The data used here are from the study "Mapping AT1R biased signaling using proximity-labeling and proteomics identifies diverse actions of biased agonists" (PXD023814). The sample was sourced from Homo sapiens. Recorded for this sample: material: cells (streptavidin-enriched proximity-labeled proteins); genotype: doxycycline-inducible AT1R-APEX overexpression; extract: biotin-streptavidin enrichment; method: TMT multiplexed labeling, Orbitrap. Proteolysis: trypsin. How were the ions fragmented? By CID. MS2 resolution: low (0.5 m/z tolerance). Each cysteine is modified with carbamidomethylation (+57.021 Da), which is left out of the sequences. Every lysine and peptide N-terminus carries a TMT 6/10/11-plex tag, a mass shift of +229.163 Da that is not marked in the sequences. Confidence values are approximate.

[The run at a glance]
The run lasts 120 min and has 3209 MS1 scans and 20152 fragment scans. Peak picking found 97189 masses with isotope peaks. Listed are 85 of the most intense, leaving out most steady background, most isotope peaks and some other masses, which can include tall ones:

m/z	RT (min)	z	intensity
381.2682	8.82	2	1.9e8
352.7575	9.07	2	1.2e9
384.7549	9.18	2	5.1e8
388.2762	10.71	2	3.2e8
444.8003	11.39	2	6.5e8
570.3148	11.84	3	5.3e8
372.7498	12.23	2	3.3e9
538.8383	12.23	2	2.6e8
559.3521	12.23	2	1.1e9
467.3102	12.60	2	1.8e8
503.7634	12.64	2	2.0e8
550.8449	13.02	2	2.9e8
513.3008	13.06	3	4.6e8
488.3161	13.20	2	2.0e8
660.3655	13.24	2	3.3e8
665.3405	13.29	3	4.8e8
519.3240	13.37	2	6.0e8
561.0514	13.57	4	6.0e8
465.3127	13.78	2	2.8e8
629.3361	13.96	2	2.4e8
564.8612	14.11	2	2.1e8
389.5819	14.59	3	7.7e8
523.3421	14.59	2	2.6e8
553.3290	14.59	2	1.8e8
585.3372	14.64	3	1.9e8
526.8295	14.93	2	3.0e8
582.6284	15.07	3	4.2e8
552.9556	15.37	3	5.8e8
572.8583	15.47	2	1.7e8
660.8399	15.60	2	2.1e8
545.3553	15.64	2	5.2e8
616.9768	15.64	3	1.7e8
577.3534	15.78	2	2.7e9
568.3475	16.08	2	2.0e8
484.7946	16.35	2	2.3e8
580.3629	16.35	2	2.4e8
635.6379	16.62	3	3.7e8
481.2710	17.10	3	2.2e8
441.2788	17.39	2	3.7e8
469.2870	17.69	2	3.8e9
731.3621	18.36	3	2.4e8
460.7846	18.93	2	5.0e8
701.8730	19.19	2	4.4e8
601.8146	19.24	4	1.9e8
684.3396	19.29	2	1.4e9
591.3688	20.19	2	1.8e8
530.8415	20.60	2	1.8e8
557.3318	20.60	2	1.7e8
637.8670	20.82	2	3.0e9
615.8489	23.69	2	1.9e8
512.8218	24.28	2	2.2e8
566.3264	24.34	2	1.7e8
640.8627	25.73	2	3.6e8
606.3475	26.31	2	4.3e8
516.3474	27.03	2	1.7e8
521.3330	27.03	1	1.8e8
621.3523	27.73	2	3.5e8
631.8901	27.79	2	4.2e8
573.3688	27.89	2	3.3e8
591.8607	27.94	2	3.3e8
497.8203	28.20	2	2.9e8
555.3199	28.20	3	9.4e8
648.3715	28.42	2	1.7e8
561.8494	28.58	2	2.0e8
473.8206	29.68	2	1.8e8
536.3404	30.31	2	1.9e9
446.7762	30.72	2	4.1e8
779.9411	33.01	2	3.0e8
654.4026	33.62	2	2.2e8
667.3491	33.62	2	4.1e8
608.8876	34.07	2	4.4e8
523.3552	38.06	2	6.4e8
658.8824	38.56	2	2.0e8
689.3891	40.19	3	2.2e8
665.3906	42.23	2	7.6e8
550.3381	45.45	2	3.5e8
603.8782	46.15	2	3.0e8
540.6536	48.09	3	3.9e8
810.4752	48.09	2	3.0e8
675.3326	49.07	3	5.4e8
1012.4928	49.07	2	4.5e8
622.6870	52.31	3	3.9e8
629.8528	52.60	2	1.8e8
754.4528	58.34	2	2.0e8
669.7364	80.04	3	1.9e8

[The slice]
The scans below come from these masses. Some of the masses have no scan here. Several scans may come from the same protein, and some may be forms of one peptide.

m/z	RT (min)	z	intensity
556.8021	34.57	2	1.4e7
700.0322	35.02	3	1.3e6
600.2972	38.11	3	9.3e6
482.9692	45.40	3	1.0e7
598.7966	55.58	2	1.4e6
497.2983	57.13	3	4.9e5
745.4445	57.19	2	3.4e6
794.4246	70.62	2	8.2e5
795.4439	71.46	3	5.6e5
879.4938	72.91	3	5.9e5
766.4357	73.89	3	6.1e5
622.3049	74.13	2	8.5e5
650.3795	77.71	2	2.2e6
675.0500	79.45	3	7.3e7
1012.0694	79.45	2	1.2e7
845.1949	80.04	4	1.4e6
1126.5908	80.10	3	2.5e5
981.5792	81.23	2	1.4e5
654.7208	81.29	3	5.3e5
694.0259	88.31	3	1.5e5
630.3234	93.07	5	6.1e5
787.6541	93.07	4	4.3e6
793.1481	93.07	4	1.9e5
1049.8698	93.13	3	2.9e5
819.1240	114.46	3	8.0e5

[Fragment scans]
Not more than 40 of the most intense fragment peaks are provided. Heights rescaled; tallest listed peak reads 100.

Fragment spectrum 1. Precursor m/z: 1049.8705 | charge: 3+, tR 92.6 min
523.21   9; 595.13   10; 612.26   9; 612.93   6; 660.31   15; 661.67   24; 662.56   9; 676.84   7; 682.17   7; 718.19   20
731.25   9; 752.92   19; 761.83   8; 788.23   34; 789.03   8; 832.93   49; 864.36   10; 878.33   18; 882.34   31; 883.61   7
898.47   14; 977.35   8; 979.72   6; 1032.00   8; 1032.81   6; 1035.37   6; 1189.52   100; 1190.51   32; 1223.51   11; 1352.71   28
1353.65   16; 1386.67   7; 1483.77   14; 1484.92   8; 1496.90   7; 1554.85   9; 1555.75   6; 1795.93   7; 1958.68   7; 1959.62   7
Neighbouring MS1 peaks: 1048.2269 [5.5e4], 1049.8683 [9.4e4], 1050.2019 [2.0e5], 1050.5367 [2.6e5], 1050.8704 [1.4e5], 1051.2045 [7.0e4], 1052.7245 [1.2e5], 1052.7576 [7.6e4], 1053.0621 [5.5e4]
Plausible peptides:
- HGEEVTPEDVLSAAMYPDVFAHFK (confidence 99%)
Fragment annotation:
y2 523.21
y8++ 595.13
b9++ 612.26
y3 660.31
b10++ 661.67
y9++ 676.84
b4 682.17
b11++ or y17-NH3+++ 718.19
y4 731.25
b12-H2O++ 752.92
b12++ 761.83
b13-H2O++ 788.23
b14++ 832.93
b6-H2O 864.36
y5 878.33
b6 882.34
b15++ 898.47
y6 977.35
b16++ 979.72
y8 1189.52
y8 iso1 1190.51
b9 1223.51
y9 1352.71
y9 iso1 1353.65
b23++ 1386.67
y10 1483.77
y10 iso1 1484.92
y11 1554.85
y11 iso1 1555.75
b15 1795.93
b16 1958.68
b16 iso1 1959.62

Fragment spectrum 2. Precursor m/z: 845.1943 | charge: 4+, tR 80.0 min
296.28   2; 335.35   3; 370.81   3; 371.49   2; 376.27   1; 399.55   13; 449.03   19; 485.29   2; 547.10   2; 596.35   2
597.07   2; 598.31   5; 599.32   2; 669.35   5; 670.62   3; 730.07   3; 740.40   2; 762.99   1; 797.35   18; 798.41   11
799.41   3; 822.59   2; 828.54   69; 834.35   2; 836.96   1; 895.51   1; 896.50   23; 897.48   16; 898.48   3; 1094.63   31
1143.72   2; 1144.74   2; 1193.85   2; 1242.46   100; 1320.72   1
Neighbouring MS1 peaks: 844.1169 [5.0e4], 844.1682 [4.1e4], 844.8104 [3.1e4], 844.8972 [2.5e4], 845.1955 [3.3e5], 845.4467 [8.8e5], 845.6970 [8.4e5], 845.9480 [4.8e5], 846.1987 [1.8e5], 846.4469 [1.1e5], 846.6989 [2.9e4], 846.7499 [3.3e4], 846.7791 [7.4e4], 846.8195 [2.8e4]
Plausible peptides:
- AIAIAAGVPVVPGTDAPITSLHEAHEFSNTY (confidence 90%)
Fragment annotation:
b5++ 335.35
b6++ 370.81
b7++ 399.55
y7++ or b8++ 449.03
b3 485.29
b11++ 596.35
b4 598.31
b4 iso1 599.32
b5 669.35
b6 740.40
b7 797.35
b7 iso1 798.41
y23+++ 828.54
b8 896.50
b8 iso1 897.48

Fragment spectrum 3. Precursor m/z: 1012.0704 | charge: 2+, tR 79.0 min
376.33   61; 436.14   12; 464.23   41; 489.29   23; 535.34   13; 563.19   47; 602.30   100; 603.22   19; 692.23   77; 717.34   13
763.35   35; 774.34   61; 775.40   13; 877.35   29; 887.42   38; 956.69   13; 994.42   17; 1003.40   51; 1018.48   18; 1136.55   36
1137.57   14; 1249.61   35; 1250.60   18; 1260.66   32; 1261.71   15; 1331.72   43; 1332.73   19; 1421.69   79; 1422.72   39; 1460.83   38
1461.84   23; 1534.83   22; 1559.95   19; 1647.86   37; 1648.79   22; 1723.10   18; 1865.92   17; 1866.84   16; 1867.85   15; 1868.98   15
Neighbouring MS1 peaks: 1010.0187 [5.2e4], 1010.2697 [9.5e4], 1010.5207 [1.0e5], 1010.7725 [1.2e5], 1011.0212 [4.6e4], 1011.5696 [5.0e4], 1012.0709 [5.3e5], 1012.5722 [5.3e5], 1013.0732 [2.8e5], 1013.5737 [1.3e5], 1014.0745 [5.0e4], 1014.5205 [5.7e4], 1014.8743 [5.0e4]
Plausible peptides:
- AYVEANQMLGDLIK (confidence 99%)
Fragment annotation:
y1 376.33
a2 436.14
b2 464.23
y2 489.29
a3 535.34
b3 563.19
y3 602.30
y3 iso1 603.22
b4 692.23
y4 717.34
b5 763.35
y5 774.34
y5 iso1 775.40
b6 877.35
y6 887.42
p-H2O++ 1003.40
y7 1018.48
b8 1136.55
b8 iso1 1137.57
b9 1249.61
b9 iso1 1250.60
y9 1260.66
y9 iso1 1261.71
y10 1331.72
y10 iso1 1332.73
b11 1421.69
b11 iso1 1422.72
y11 1460.83
y11 iso1 1461.84
b12 1534.83
y12 1559.95
b13 1647.86
b13 iso1 1648.79
y13 1723.10

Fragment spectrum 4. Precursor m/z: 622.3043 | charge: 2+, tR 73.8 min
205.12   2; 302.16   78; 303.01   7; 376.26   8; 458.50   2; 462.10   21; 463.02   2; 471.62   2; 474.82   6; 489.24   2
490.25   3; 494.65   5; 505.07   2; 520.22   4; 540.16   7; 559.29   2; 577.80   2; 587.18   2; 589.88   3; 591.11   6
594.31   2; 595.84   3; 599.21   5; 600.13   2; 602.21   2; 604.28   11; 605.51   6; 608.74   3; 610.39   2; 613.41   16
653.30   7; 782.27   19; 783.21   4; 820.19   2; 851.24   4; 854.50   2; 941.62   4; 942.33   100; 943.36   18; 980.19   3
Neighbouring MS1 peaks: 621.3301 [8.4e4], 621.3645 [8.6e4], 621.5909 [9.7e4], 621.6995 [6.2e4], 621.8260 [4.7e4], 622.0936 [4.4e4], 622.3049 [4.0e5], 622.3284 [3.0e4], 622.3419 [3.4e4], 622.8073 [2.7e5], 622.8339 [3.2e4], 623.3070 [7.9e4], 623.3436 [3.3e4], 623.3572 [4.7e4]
Plausible peptides:
- FLYECPW (confidence 98%)
Fragment annotation:
y1 205.12
y2 302.16
y3 462.10
y3 iso1 463.02
b2 490.25
y4 591.11
p-H2O++ 613.41
b3 653.30
b4 782.27
b4 iso1 783.21
b5 942.33
b5 iso1 943.36

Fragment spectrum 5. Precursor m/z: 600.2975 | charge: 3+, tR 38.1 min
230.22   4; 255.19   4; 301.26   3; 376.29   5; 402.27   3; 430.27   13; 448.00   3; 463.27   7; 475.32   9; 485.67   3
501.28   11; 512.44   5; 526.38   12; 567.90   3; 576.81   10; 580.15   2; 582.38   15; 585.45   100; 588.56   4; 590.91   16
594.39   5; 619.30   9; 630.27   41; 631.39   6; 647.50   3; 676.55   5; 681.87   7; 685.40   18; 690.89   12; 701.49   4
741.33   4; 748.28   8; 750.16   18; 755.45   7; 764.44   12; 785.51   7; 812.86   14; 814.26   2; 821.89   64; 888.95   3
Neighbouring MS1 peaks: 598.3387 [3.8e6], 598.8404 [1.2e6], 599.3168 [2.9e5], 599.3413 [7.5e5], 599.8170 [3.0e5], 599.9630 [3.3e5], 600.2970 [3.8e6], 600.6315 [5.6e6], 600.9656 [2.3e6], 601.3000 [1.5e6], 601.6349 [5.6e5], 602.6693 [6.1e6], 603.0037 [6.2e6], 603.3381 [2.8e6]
Plausible peptides:
- AEAEAQAEELSFPR and a sodium ion in place of a proton (+21.982 Da), position not fixed by the fragments (confidence 90%)
Fragment annotation:
y2-NH3 255.19
b1 301.26
b2 430.27
y8++ 485.67
b3 501.28
b8++ 526.38
y10++ 585.45
b9++ 590.91
y5 619.30
b4 630.27
b4 iso1 631.39
b10++ 647.50
b11-H2O++ 681.87
y12++ 685.40
b11++ 690.89
y6 748.28
y13++ 750.16
b12-H2O++ 755.45
b12++ 764.44
b13++ 812.86

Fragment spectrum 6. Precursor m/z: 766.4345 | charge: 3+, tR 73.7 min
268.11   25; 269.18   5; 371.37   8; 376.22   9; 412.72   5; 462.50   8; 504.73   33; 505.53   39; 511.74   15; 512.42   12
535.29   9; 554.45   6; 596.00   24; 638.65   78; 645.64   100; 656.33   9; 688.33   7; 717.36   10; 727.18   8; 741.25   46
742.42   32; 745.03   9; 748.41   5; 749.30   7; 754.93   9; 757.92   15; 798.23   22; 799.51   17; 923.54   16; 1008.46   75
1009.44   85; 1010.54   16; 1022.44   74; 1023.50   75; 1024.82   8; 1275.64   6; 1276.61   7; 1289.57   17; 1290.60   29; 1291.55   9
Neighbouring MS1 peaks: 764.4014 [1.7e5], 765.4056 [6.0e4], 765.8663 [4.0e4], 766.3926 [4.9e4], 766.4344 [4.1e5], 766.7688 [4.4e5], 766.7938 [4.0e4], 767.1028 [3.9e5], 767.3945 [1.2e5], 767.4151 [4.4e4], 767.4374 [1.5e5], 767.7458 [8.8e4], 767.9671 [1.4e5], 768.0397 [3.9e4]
Plausible peptides:
- PSPTDPVVPAVPIGPPPAGFR (confidence 90%)
Fragment annotation:
y7++ 371.37
b6++ 412.72
y10++ 504.73
b8++ 511.74
y11++ 554.45
b10++ 596.00
y13++ 638.65
b11++ 645.64
y14++ 688.33
b5 727.18
y7 741.25
y8 798.23
y10 1008.46
b8 1022.44
y13 1275.64
b11 1289.57

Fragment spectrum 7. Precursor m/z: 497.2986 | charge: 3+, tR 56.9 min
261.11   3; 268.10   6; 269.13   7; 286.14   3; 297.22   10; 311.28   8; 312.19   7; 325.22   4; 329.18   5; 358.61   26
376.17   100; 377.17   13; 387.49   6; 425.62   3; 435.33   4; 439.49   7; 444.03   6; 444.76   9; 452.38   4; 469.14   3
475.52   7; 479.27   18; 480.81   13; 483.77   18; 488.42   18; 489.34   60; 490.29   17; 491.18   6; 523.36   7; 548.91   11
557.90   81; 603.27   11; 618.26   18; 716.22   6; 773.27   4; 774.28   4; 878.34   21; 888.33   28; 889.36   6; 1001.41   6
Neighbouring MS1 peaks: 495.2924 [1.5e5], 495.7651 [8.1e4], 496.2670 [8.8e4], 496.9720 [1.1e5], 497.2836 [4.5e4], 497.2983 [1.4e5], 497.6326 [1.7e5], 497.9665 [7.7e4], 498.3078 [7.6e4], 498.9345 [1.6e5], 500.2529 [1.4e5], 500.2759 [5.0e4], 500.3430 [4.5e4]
Against scan 3, this peptide measures about 533.25 Da lighter. Recurring here: scan 3's y1, y2 and y5. Shifted by that mass: scan 3's b8 to 603.27 (b3 here), b9 to 716.22 (b4 here), b11 to 888.33 (b6 here), b12 to 1001.41 (b7 here).
Plausible peptides:
- NQMLGDLIK (confidence 99%)
Fragment annotation:
b4++ 358.61
y1 376.17
y1 iso1 377.17
b6++ or y6++ 444.76
y2 489.34
y2 iso1 490.29
b8-H2O++ 548.91
b8++ 557.90
b3 603.27
b4 716.22
b5 773.27
y5 774.28
b6 888.33
b6 iso1 889.36
b7 1001.41

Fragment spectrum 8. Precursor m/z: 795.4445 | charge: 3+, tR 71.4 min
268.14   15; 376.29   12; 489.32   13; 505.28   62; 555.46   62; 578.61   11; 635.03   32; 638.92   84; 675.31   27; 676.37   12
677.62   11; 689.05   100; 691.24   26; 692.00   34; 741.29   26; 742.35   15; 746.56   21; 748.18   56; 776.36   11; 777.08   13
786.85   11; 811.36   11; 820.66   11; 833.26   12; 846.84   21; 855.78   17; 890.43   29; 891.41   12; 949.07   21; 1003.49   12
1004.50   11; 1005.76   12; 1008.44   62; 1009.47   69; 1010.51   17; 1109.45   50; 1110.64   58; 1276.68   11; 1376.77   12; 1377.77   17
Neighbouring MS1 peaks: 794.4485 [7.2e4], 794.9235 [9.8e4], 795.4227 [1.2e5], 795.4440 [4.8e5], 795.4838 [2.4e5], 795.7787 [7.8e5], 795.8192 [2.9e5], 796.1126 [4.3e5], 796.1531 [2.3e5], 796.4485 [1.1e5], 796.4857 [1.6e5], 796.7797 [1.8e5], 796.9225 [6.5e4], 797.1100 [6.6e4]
Relative to scan 6, this peptide measures about 87.03 Da heavier. Recurring here: that scan's y7 and y10. Moved by the same mass, divided by the ion's charge: that scan's b8 to 1109.45 (b9 here), b8++ to 555.46 (b9++ here), b11 to 1376.77 (b12 here), b11++ to 689.05 (b12++ here).
Plausible peptides:
- SPSPTDPVVPAVPIGPPPAGFR (confidence 60%)
Fragment annotation:
b9++ 555.46
b12++ 689.05
y7 741.29
y7 iso1 742.35
b19++ 1003.49
y10 1008.44
b9 1109.45
b12 1376.77

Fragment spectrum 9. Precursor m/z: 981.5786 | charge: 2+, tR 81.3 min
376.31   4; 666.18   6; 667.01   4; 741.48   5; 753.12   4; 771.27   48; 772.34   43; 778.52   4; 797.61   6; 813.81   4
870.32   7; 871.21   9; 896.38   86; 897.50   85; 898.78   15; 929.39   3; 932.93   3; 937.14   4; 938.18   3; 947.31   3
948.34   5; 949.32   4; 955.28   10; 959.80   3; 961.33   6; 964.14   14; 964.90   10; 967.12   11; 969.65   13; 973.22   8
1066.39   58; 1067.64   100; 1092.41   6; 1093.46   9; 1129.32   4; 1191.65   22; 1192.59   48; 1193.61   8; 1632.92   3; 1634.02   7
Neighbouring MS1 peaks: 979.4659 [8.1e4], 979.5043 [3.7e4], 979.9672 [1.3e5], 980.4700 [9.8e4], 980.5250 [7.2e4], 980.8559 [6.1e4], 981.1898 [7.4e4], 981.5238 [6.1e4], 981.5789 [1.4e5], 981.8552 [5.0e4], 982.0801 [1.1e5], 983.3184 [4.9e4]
Plausible peptides:
- AIAIAAGVPVVPGTDAPIT (confidence 85%)
Fragment annotation:
y8-H2O 753.12
y8 771.27
b7 797.61
y9 870.32
b8 896.38
y10 969.65
y11 1066.39
b10 1092.41
b11 1191.65
b16 1632.92

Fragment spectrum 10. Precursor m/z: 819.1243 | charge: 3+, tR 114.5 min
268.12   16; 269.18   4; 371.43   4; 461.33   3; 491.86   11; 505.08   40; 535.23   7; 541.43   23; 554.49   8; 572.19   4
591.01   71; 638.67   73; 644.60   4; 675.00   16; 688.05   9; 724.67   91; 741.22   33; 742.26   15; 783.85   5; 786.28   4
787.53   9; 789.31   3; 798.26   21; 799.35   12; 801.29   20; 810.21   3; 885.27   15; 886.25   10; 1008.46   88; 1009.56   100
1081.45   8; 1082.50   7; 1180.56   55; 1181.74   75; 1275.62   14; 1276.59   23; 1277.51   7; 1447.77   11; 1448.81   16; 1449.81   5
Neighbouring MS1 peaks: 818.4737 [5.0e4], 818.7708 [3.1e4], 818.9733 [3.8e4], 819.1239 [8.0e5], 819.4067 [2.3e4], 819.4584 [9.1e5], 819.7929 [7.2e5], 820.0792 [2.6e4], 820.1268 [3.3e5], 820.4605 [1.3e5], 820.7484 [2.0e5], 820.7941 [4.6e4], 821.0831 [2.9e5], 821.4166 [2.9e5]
Against scan 6, the neutral mass is about 158.07 Da heavier. Shared peaks include that scan's y7++, y8, y10, y10++, y11++, y13, y13++ and y14++. Moved by the same mass, divided by the ion's charge: scan 6's b5 to 885.27 (b7 here), b6++ to 491.86 (b8++ here), b8 to 1180.56 (b10 here), b8++ to 591.01 (b10++ here), b10++ to 675.00 (b12++ here).
Plausible peptides:
- ASPSPTDPVVPAVPIGPPPAGFR (confidence 90%)
Fragment annotation:
y7++ 371.43
b8++ 491.86
y10++ 505.08
b9++ 541.43
y11++ 554.49
b4 572.19
b10++ 591.01
y13++ 638.67
b12++ 675.00
y14++ 688.05
b13++ 724.67
y7 741.22
y7 iso1 742.26
y16++ 786.28
y8 798.26
y8 iso1 799.35
b7 885.27
b7 iso1 886.25
y10 1008.46
b9 1081.45
b10 1180.56
y13 1275.62
b13 1447.77

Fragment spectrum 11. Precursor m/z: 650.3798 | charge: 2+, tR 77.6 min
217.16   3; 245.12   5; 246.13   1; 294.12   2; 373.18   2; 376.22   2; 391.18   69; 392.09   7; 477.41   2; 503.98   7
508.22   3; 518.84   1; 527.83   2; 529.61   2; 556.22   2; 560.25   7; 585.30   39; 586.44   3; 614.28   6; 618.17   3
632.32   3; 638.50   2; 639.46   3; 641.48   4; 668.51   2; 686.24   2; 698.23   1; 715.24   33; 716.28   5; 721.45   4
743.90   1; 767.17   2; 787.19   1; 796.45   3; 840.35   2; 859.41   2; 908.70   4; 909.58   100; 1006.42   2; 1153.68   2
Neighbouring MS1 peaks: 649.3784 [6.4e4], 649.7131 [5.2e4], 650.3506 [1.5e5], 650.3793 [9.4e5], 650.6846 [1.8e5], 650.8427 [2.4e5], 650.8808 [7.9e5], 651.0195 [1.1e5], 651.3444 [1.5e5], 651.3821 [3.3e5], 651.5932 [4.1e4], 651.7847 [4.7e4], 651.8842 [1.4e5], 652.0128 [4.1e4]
Plausible peptides:
- ELIPNIPFQ (confidence 99%)
Fragment annotation:
y2 294.12
y3-H2O 373.18
y3 391.18
y3 iso1 392.09
b3 585.30
b3 iso1 586.44
y5 618.17
p-H2O++ 641.48
y6 715.24
y6 iso1 716.28
b5 796.45
b6 909.58
b7 1006.42
b8 1153.68

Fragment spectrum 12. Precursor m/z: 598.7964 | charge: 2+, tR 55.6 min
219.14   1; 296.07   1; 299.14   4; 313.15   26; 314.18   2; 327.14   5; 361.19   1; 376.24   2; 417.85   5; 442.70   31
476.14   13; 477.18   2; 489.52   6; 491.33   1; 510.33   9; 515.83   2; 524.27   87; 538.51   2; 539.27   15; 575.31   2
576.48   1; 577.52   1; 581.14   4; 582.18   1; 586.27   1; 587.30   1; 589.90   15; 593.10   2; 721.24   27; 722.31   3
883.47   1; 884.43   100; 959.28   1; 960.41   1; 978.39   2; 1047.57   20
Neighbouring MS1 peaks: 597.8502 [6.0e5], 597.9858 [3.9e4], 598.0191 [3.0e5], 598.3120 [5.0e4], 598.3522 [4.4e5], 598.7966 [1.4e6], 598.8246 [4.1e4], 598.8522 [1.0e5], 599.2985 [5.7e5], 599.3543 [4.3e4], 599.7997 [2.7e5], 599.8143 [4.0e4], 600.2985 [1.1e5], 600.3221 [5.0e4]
Plausible peptides:
- YSLQYYM (confidence 98%)
Fragment annotation:
y2 313.15
y3 476.14
y3 iso1 477.18
b3-H2O 575.31
p-H2O++ 589.90
b4 721.24
b4 iso1 722.31
b5 884.43
b6 1047.57

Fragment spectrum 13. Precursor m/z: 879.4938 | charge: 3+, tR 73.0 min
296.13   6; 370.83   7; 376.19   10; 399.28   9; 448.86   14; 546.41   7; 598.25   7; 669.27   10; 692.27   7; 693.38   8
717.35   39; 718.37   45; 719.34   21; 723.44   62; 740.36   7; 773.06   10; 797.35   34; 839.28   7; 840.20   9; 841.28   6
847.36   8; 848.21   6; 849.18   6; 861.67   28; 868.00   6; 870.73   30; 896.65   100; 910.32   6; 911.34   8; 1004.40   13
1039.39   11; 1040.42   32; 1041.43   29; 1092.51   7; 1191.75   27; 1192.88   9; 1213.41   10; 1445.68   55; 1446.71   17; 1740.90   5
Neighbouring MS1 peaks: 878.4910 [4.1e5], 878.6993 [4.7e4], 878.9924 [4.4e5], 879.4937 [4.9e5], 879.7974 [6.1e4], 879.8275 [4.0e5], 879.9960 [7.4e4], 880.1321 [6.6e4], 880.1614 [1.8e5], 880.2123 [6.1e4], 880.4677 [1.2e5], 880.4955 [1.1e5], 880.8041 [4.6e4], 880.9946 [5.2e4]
Relative to scan 9, this peptide measures about 674.32 Da heavier. Shared peaks include scan 9's b7, b8, b10 and b11. Moved by the same mass: scan 9's y8 to 1445.68 (y14 here), y11 to 1740.90 (y17 here).
Plausible peptides:
- AIAIAAGVPVVPGTDAPITSLHEAH (confidence 90%)
Fragment annotation:
b6++ 370.83
b7++ 399.28
b8++ 448.86
b4 598.25
b5 669.27
y6 693.38
y22+++ 718.37
y14++ 723.44
b6 740.36
y15++ 773.06
b7 797.35
y17++ 870.73
b8 896.65
y18-H2O++ 911.34
y9 1004.40
b10 1092.51
b11 1191.75
b11 iso1 1192.88
y14 1445.68
y17 1740.90

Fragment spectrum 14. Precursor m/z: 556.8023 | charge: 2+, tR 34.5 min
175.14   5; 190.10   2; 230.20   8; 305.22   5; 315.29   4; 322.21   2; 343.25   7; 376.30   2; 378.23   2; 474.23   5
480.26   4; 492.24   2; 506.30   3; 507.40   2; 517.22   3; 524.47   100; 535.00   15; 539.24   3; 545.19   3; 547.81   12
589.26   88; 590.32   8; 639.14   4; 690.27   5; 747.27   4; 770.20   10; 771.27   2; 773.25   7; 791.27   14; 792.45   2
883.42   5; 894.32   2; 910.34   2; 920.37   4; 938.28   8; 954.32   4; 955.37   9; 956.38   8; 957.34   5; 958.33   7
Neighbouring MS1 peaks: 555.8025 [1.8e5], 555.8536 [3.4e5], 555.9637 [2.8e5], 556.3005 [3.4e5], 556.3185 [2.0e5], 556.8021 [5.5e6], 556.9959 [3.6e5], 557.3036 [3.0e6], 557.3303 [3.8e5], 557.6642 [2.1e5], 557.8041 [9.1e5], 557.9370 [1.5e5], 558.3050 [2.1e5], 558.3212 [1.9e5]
Plausible peptides:
- LMDTTFR (confidence 99%)
Fragment annotation:
y1 175.14
y2-NH3 305.22
a1 315.29
y2 322.21
b1 343.25
b2 474.23
y4-H2O 506.30
y4 524.47
p-H2O++ 547.81
b3 589.26
b3 iso1 590.32
y5 639.14
b4 690.27
y6 770.20
y6 iso1 771.27
b5-H2O 773.25
b5 791.27
b5 iso1 792.45
a6 910.34
b6-H2O 920.37
b6 938.28

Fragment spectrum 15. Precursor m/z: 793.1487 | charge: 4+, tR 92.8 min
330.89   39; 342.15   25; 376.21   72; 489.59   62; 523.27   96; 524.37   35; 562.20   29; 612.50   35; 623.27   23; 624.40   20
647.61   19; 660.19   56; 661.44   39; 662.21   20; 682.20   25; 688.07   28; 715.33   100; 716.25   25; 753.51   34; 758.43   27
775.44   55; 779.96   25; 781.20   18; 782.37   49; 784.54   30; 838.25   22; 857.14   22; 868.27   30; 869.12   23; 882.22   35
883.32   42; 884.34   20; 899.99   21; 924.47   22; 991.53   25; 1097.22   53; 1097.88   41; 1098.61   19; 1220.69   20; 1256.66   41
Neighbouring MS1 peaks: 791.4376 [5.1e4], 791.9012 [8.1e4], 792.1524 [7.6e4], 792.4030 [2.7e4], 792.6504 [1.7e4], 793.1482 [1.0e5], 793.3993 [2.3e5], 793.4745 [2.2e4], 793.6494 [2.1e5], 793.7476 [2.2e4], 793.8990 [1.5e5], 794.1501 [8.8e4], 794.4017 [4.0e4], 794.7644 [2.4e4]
Compared with scan 1, this peptide measures about 21.98 Da heavier. The peaks in common include scan 1's b4, b6, b9++, y2 and y3.
Plausible peptides:
- HGEEVTPEDVLSAAMYPDVFAHFK with a sodium ion in place of a proton (+21.982 Da) (unlocalised) (confidence 90%)
Fragment annotation:
y3++ 330.89
b4++ 342.15
y1 376.21
y2 523.27
y2 iso1 524.37
b9++ 612.50
y3 660.19
b4 682.20
y16+++ or y9++ 688.07
y10++ 753.51
y13++ 868.27
b6 882.22
b22+++ 883.32
y14++ 924.47
b18++ 1097.22

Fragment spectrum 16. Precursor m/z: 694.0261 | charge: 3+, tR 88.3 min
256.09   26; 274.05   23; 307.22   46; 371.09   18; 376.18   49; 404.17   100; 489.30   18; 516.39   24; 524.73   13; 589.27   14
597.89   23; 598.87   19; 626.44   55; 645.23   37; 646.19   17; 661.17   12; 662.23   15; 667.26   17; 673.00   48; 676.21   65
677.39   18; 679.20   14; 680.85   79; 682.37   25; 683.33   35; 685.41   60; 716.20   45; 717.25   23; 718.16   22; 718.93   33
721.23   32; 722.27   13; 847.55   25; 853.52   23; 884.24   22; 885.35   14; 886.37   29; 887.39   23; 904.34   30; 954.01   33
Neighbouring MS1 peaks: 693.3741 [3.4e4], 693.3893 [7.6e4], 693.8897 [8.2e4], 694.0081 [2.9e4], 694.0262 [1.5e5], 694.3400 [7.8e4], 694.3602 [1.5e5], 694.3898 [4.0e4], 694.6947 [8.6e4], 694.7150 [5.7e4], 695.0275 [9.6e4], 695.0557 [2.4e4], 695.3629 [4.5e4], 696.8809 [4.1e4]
Plausible peptides:
- YSLQYYM(ox)GLAEELVR (confidence 90%)
Fragment annotation:
y2-H2O 256.09
y2 274.05
b7++ 597.89
b8++ 626.44
y5 645.23
y5 iso1 646.19
b9++ 683.33
y6 716.20
y6 iso1 717.25
b4 721.23
b4 iso1 722.27
b12++ 847.55
b5 884.24
b5 iso1 885.35
y8 886.37
b13++ 904.34

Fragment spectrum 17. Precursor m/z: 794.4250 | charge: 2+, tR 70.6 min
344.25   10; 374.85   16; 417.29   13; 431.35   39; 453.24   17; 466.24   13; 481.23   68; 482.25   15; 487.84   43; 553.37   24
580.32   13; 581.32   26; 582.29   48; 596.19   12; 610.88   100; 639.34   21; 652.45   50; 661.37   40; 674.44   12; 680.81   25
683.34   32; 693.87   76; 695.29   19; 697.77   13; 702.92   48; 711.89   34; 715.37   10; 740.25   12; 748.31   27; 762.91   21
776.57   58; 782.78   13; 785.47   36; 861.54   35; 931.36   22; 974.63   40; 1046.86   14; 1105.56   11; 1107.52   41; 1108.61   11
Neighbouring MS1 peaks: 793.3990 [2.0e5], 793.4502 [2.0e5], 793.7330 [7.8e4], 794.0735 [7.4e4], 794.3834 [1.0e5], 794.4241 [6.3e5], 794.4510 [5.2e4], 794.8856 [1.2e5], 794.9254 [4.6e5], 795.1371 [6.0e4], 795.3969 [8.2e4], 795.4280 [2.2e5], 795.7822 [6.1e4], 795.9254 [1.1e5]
Plausible peptides:
- NHPGLLLMDTTF (confidence 99%)
Fragment annotation:
b1 344.25
b6++ 431.35
a2 453.24
b2 481.23
b2 iso1 482.25
b7++ 487.84
b8++ 553.37
y5-H2O 596.19
b9++ 610.88
b10++ 661.37
b11++ 711.89
b5 748.31
p-H2O++ 785.47
b6 861.54
b7 974.63
b8 1105.56
y10 1107.52
y10 iso1 1108.61

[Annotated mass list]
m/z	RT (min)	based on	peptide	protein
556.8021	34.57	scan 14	LMDTTFR	PC
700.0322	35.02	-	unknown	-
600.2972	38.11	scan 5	AEAEAQAEELSFPR + a sodium ion in place of a proton (+21.982 Da) (site open)	PC
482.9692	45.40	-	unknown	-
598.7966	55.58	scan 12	YSLQYYM	PC
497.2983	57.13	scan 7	NQMLGDLIK	PC
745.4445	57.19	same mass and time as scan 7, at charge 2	NQMLGDLIK	PC
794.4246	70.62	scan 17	NHPGLLLMDTTF	PC
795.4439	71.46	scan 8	SPSPTDPVVPAVPIGPPPAGFR (uncertain)	PC, if the peptide is right
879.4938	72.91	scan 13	AIAIAAGVPVVPGTDAPITSLHEAH	PC
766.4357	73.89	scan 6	PSPTDPVVPAVPIGPPPAGFR	PC
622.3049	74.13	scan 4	FLYECPW	PC
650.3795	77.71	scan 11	ELIPNIPFQ	PC
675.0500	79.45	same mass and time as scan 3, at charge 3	AYVEANQMLGDLIK	PC
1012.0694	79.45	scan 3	AYVEANQMLGDLIK	PC
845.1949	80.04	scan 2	AIAIAAGVPVVPGTDAPITSLHEAHEFSNTY	PC
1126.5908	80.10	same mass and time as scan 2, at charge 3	AIAIAAGVPVVPGTDAPITSLHEAHEFSNTY	PC
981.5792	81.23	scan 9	AIAIAAGVPVVPGTDAPIT	PC
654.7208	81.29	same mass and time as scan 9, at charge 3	AIAIAAGVPVVPGTDAPIT	PC
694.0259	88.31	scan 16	YSLQYYM(ox)GLAEELVR	PC
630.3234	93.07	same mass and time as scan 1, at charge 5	HGEEVTPEDVLSAAMYPDVFAHFK	PC
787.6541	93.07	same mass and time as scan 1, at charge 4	HGEEVTPEDVLSAAMYPDVFAHFK	PC
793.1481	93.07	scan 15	HGEEVTPEDVLSAAMYPDVFAHFK with a sodium ion in place of a proton (+21.982 Da) (unlocalised)	PC
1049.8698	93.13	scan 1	HGEEVTPEDVLSAAMYPDVFAHFK	PC
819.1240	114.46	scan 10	ASPSPTDPVVPAVPIGPPPAGFR	PC

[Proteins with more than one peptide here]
- Scans 1, 2, 3, 4, 5, 6, 7, 9, 10, 11, 12, 13, 14, 15, 16 and 17: 15 peptides of Pyruvate carboxylase, mitochondrial (PC, P11498). These scans cover residues 157-187, 520-542, 559-571, 618-624, 632-640, 718-732, 893-906, 929-942 and 998-1021 of its 1178 residues. Scan 8 may belong here too.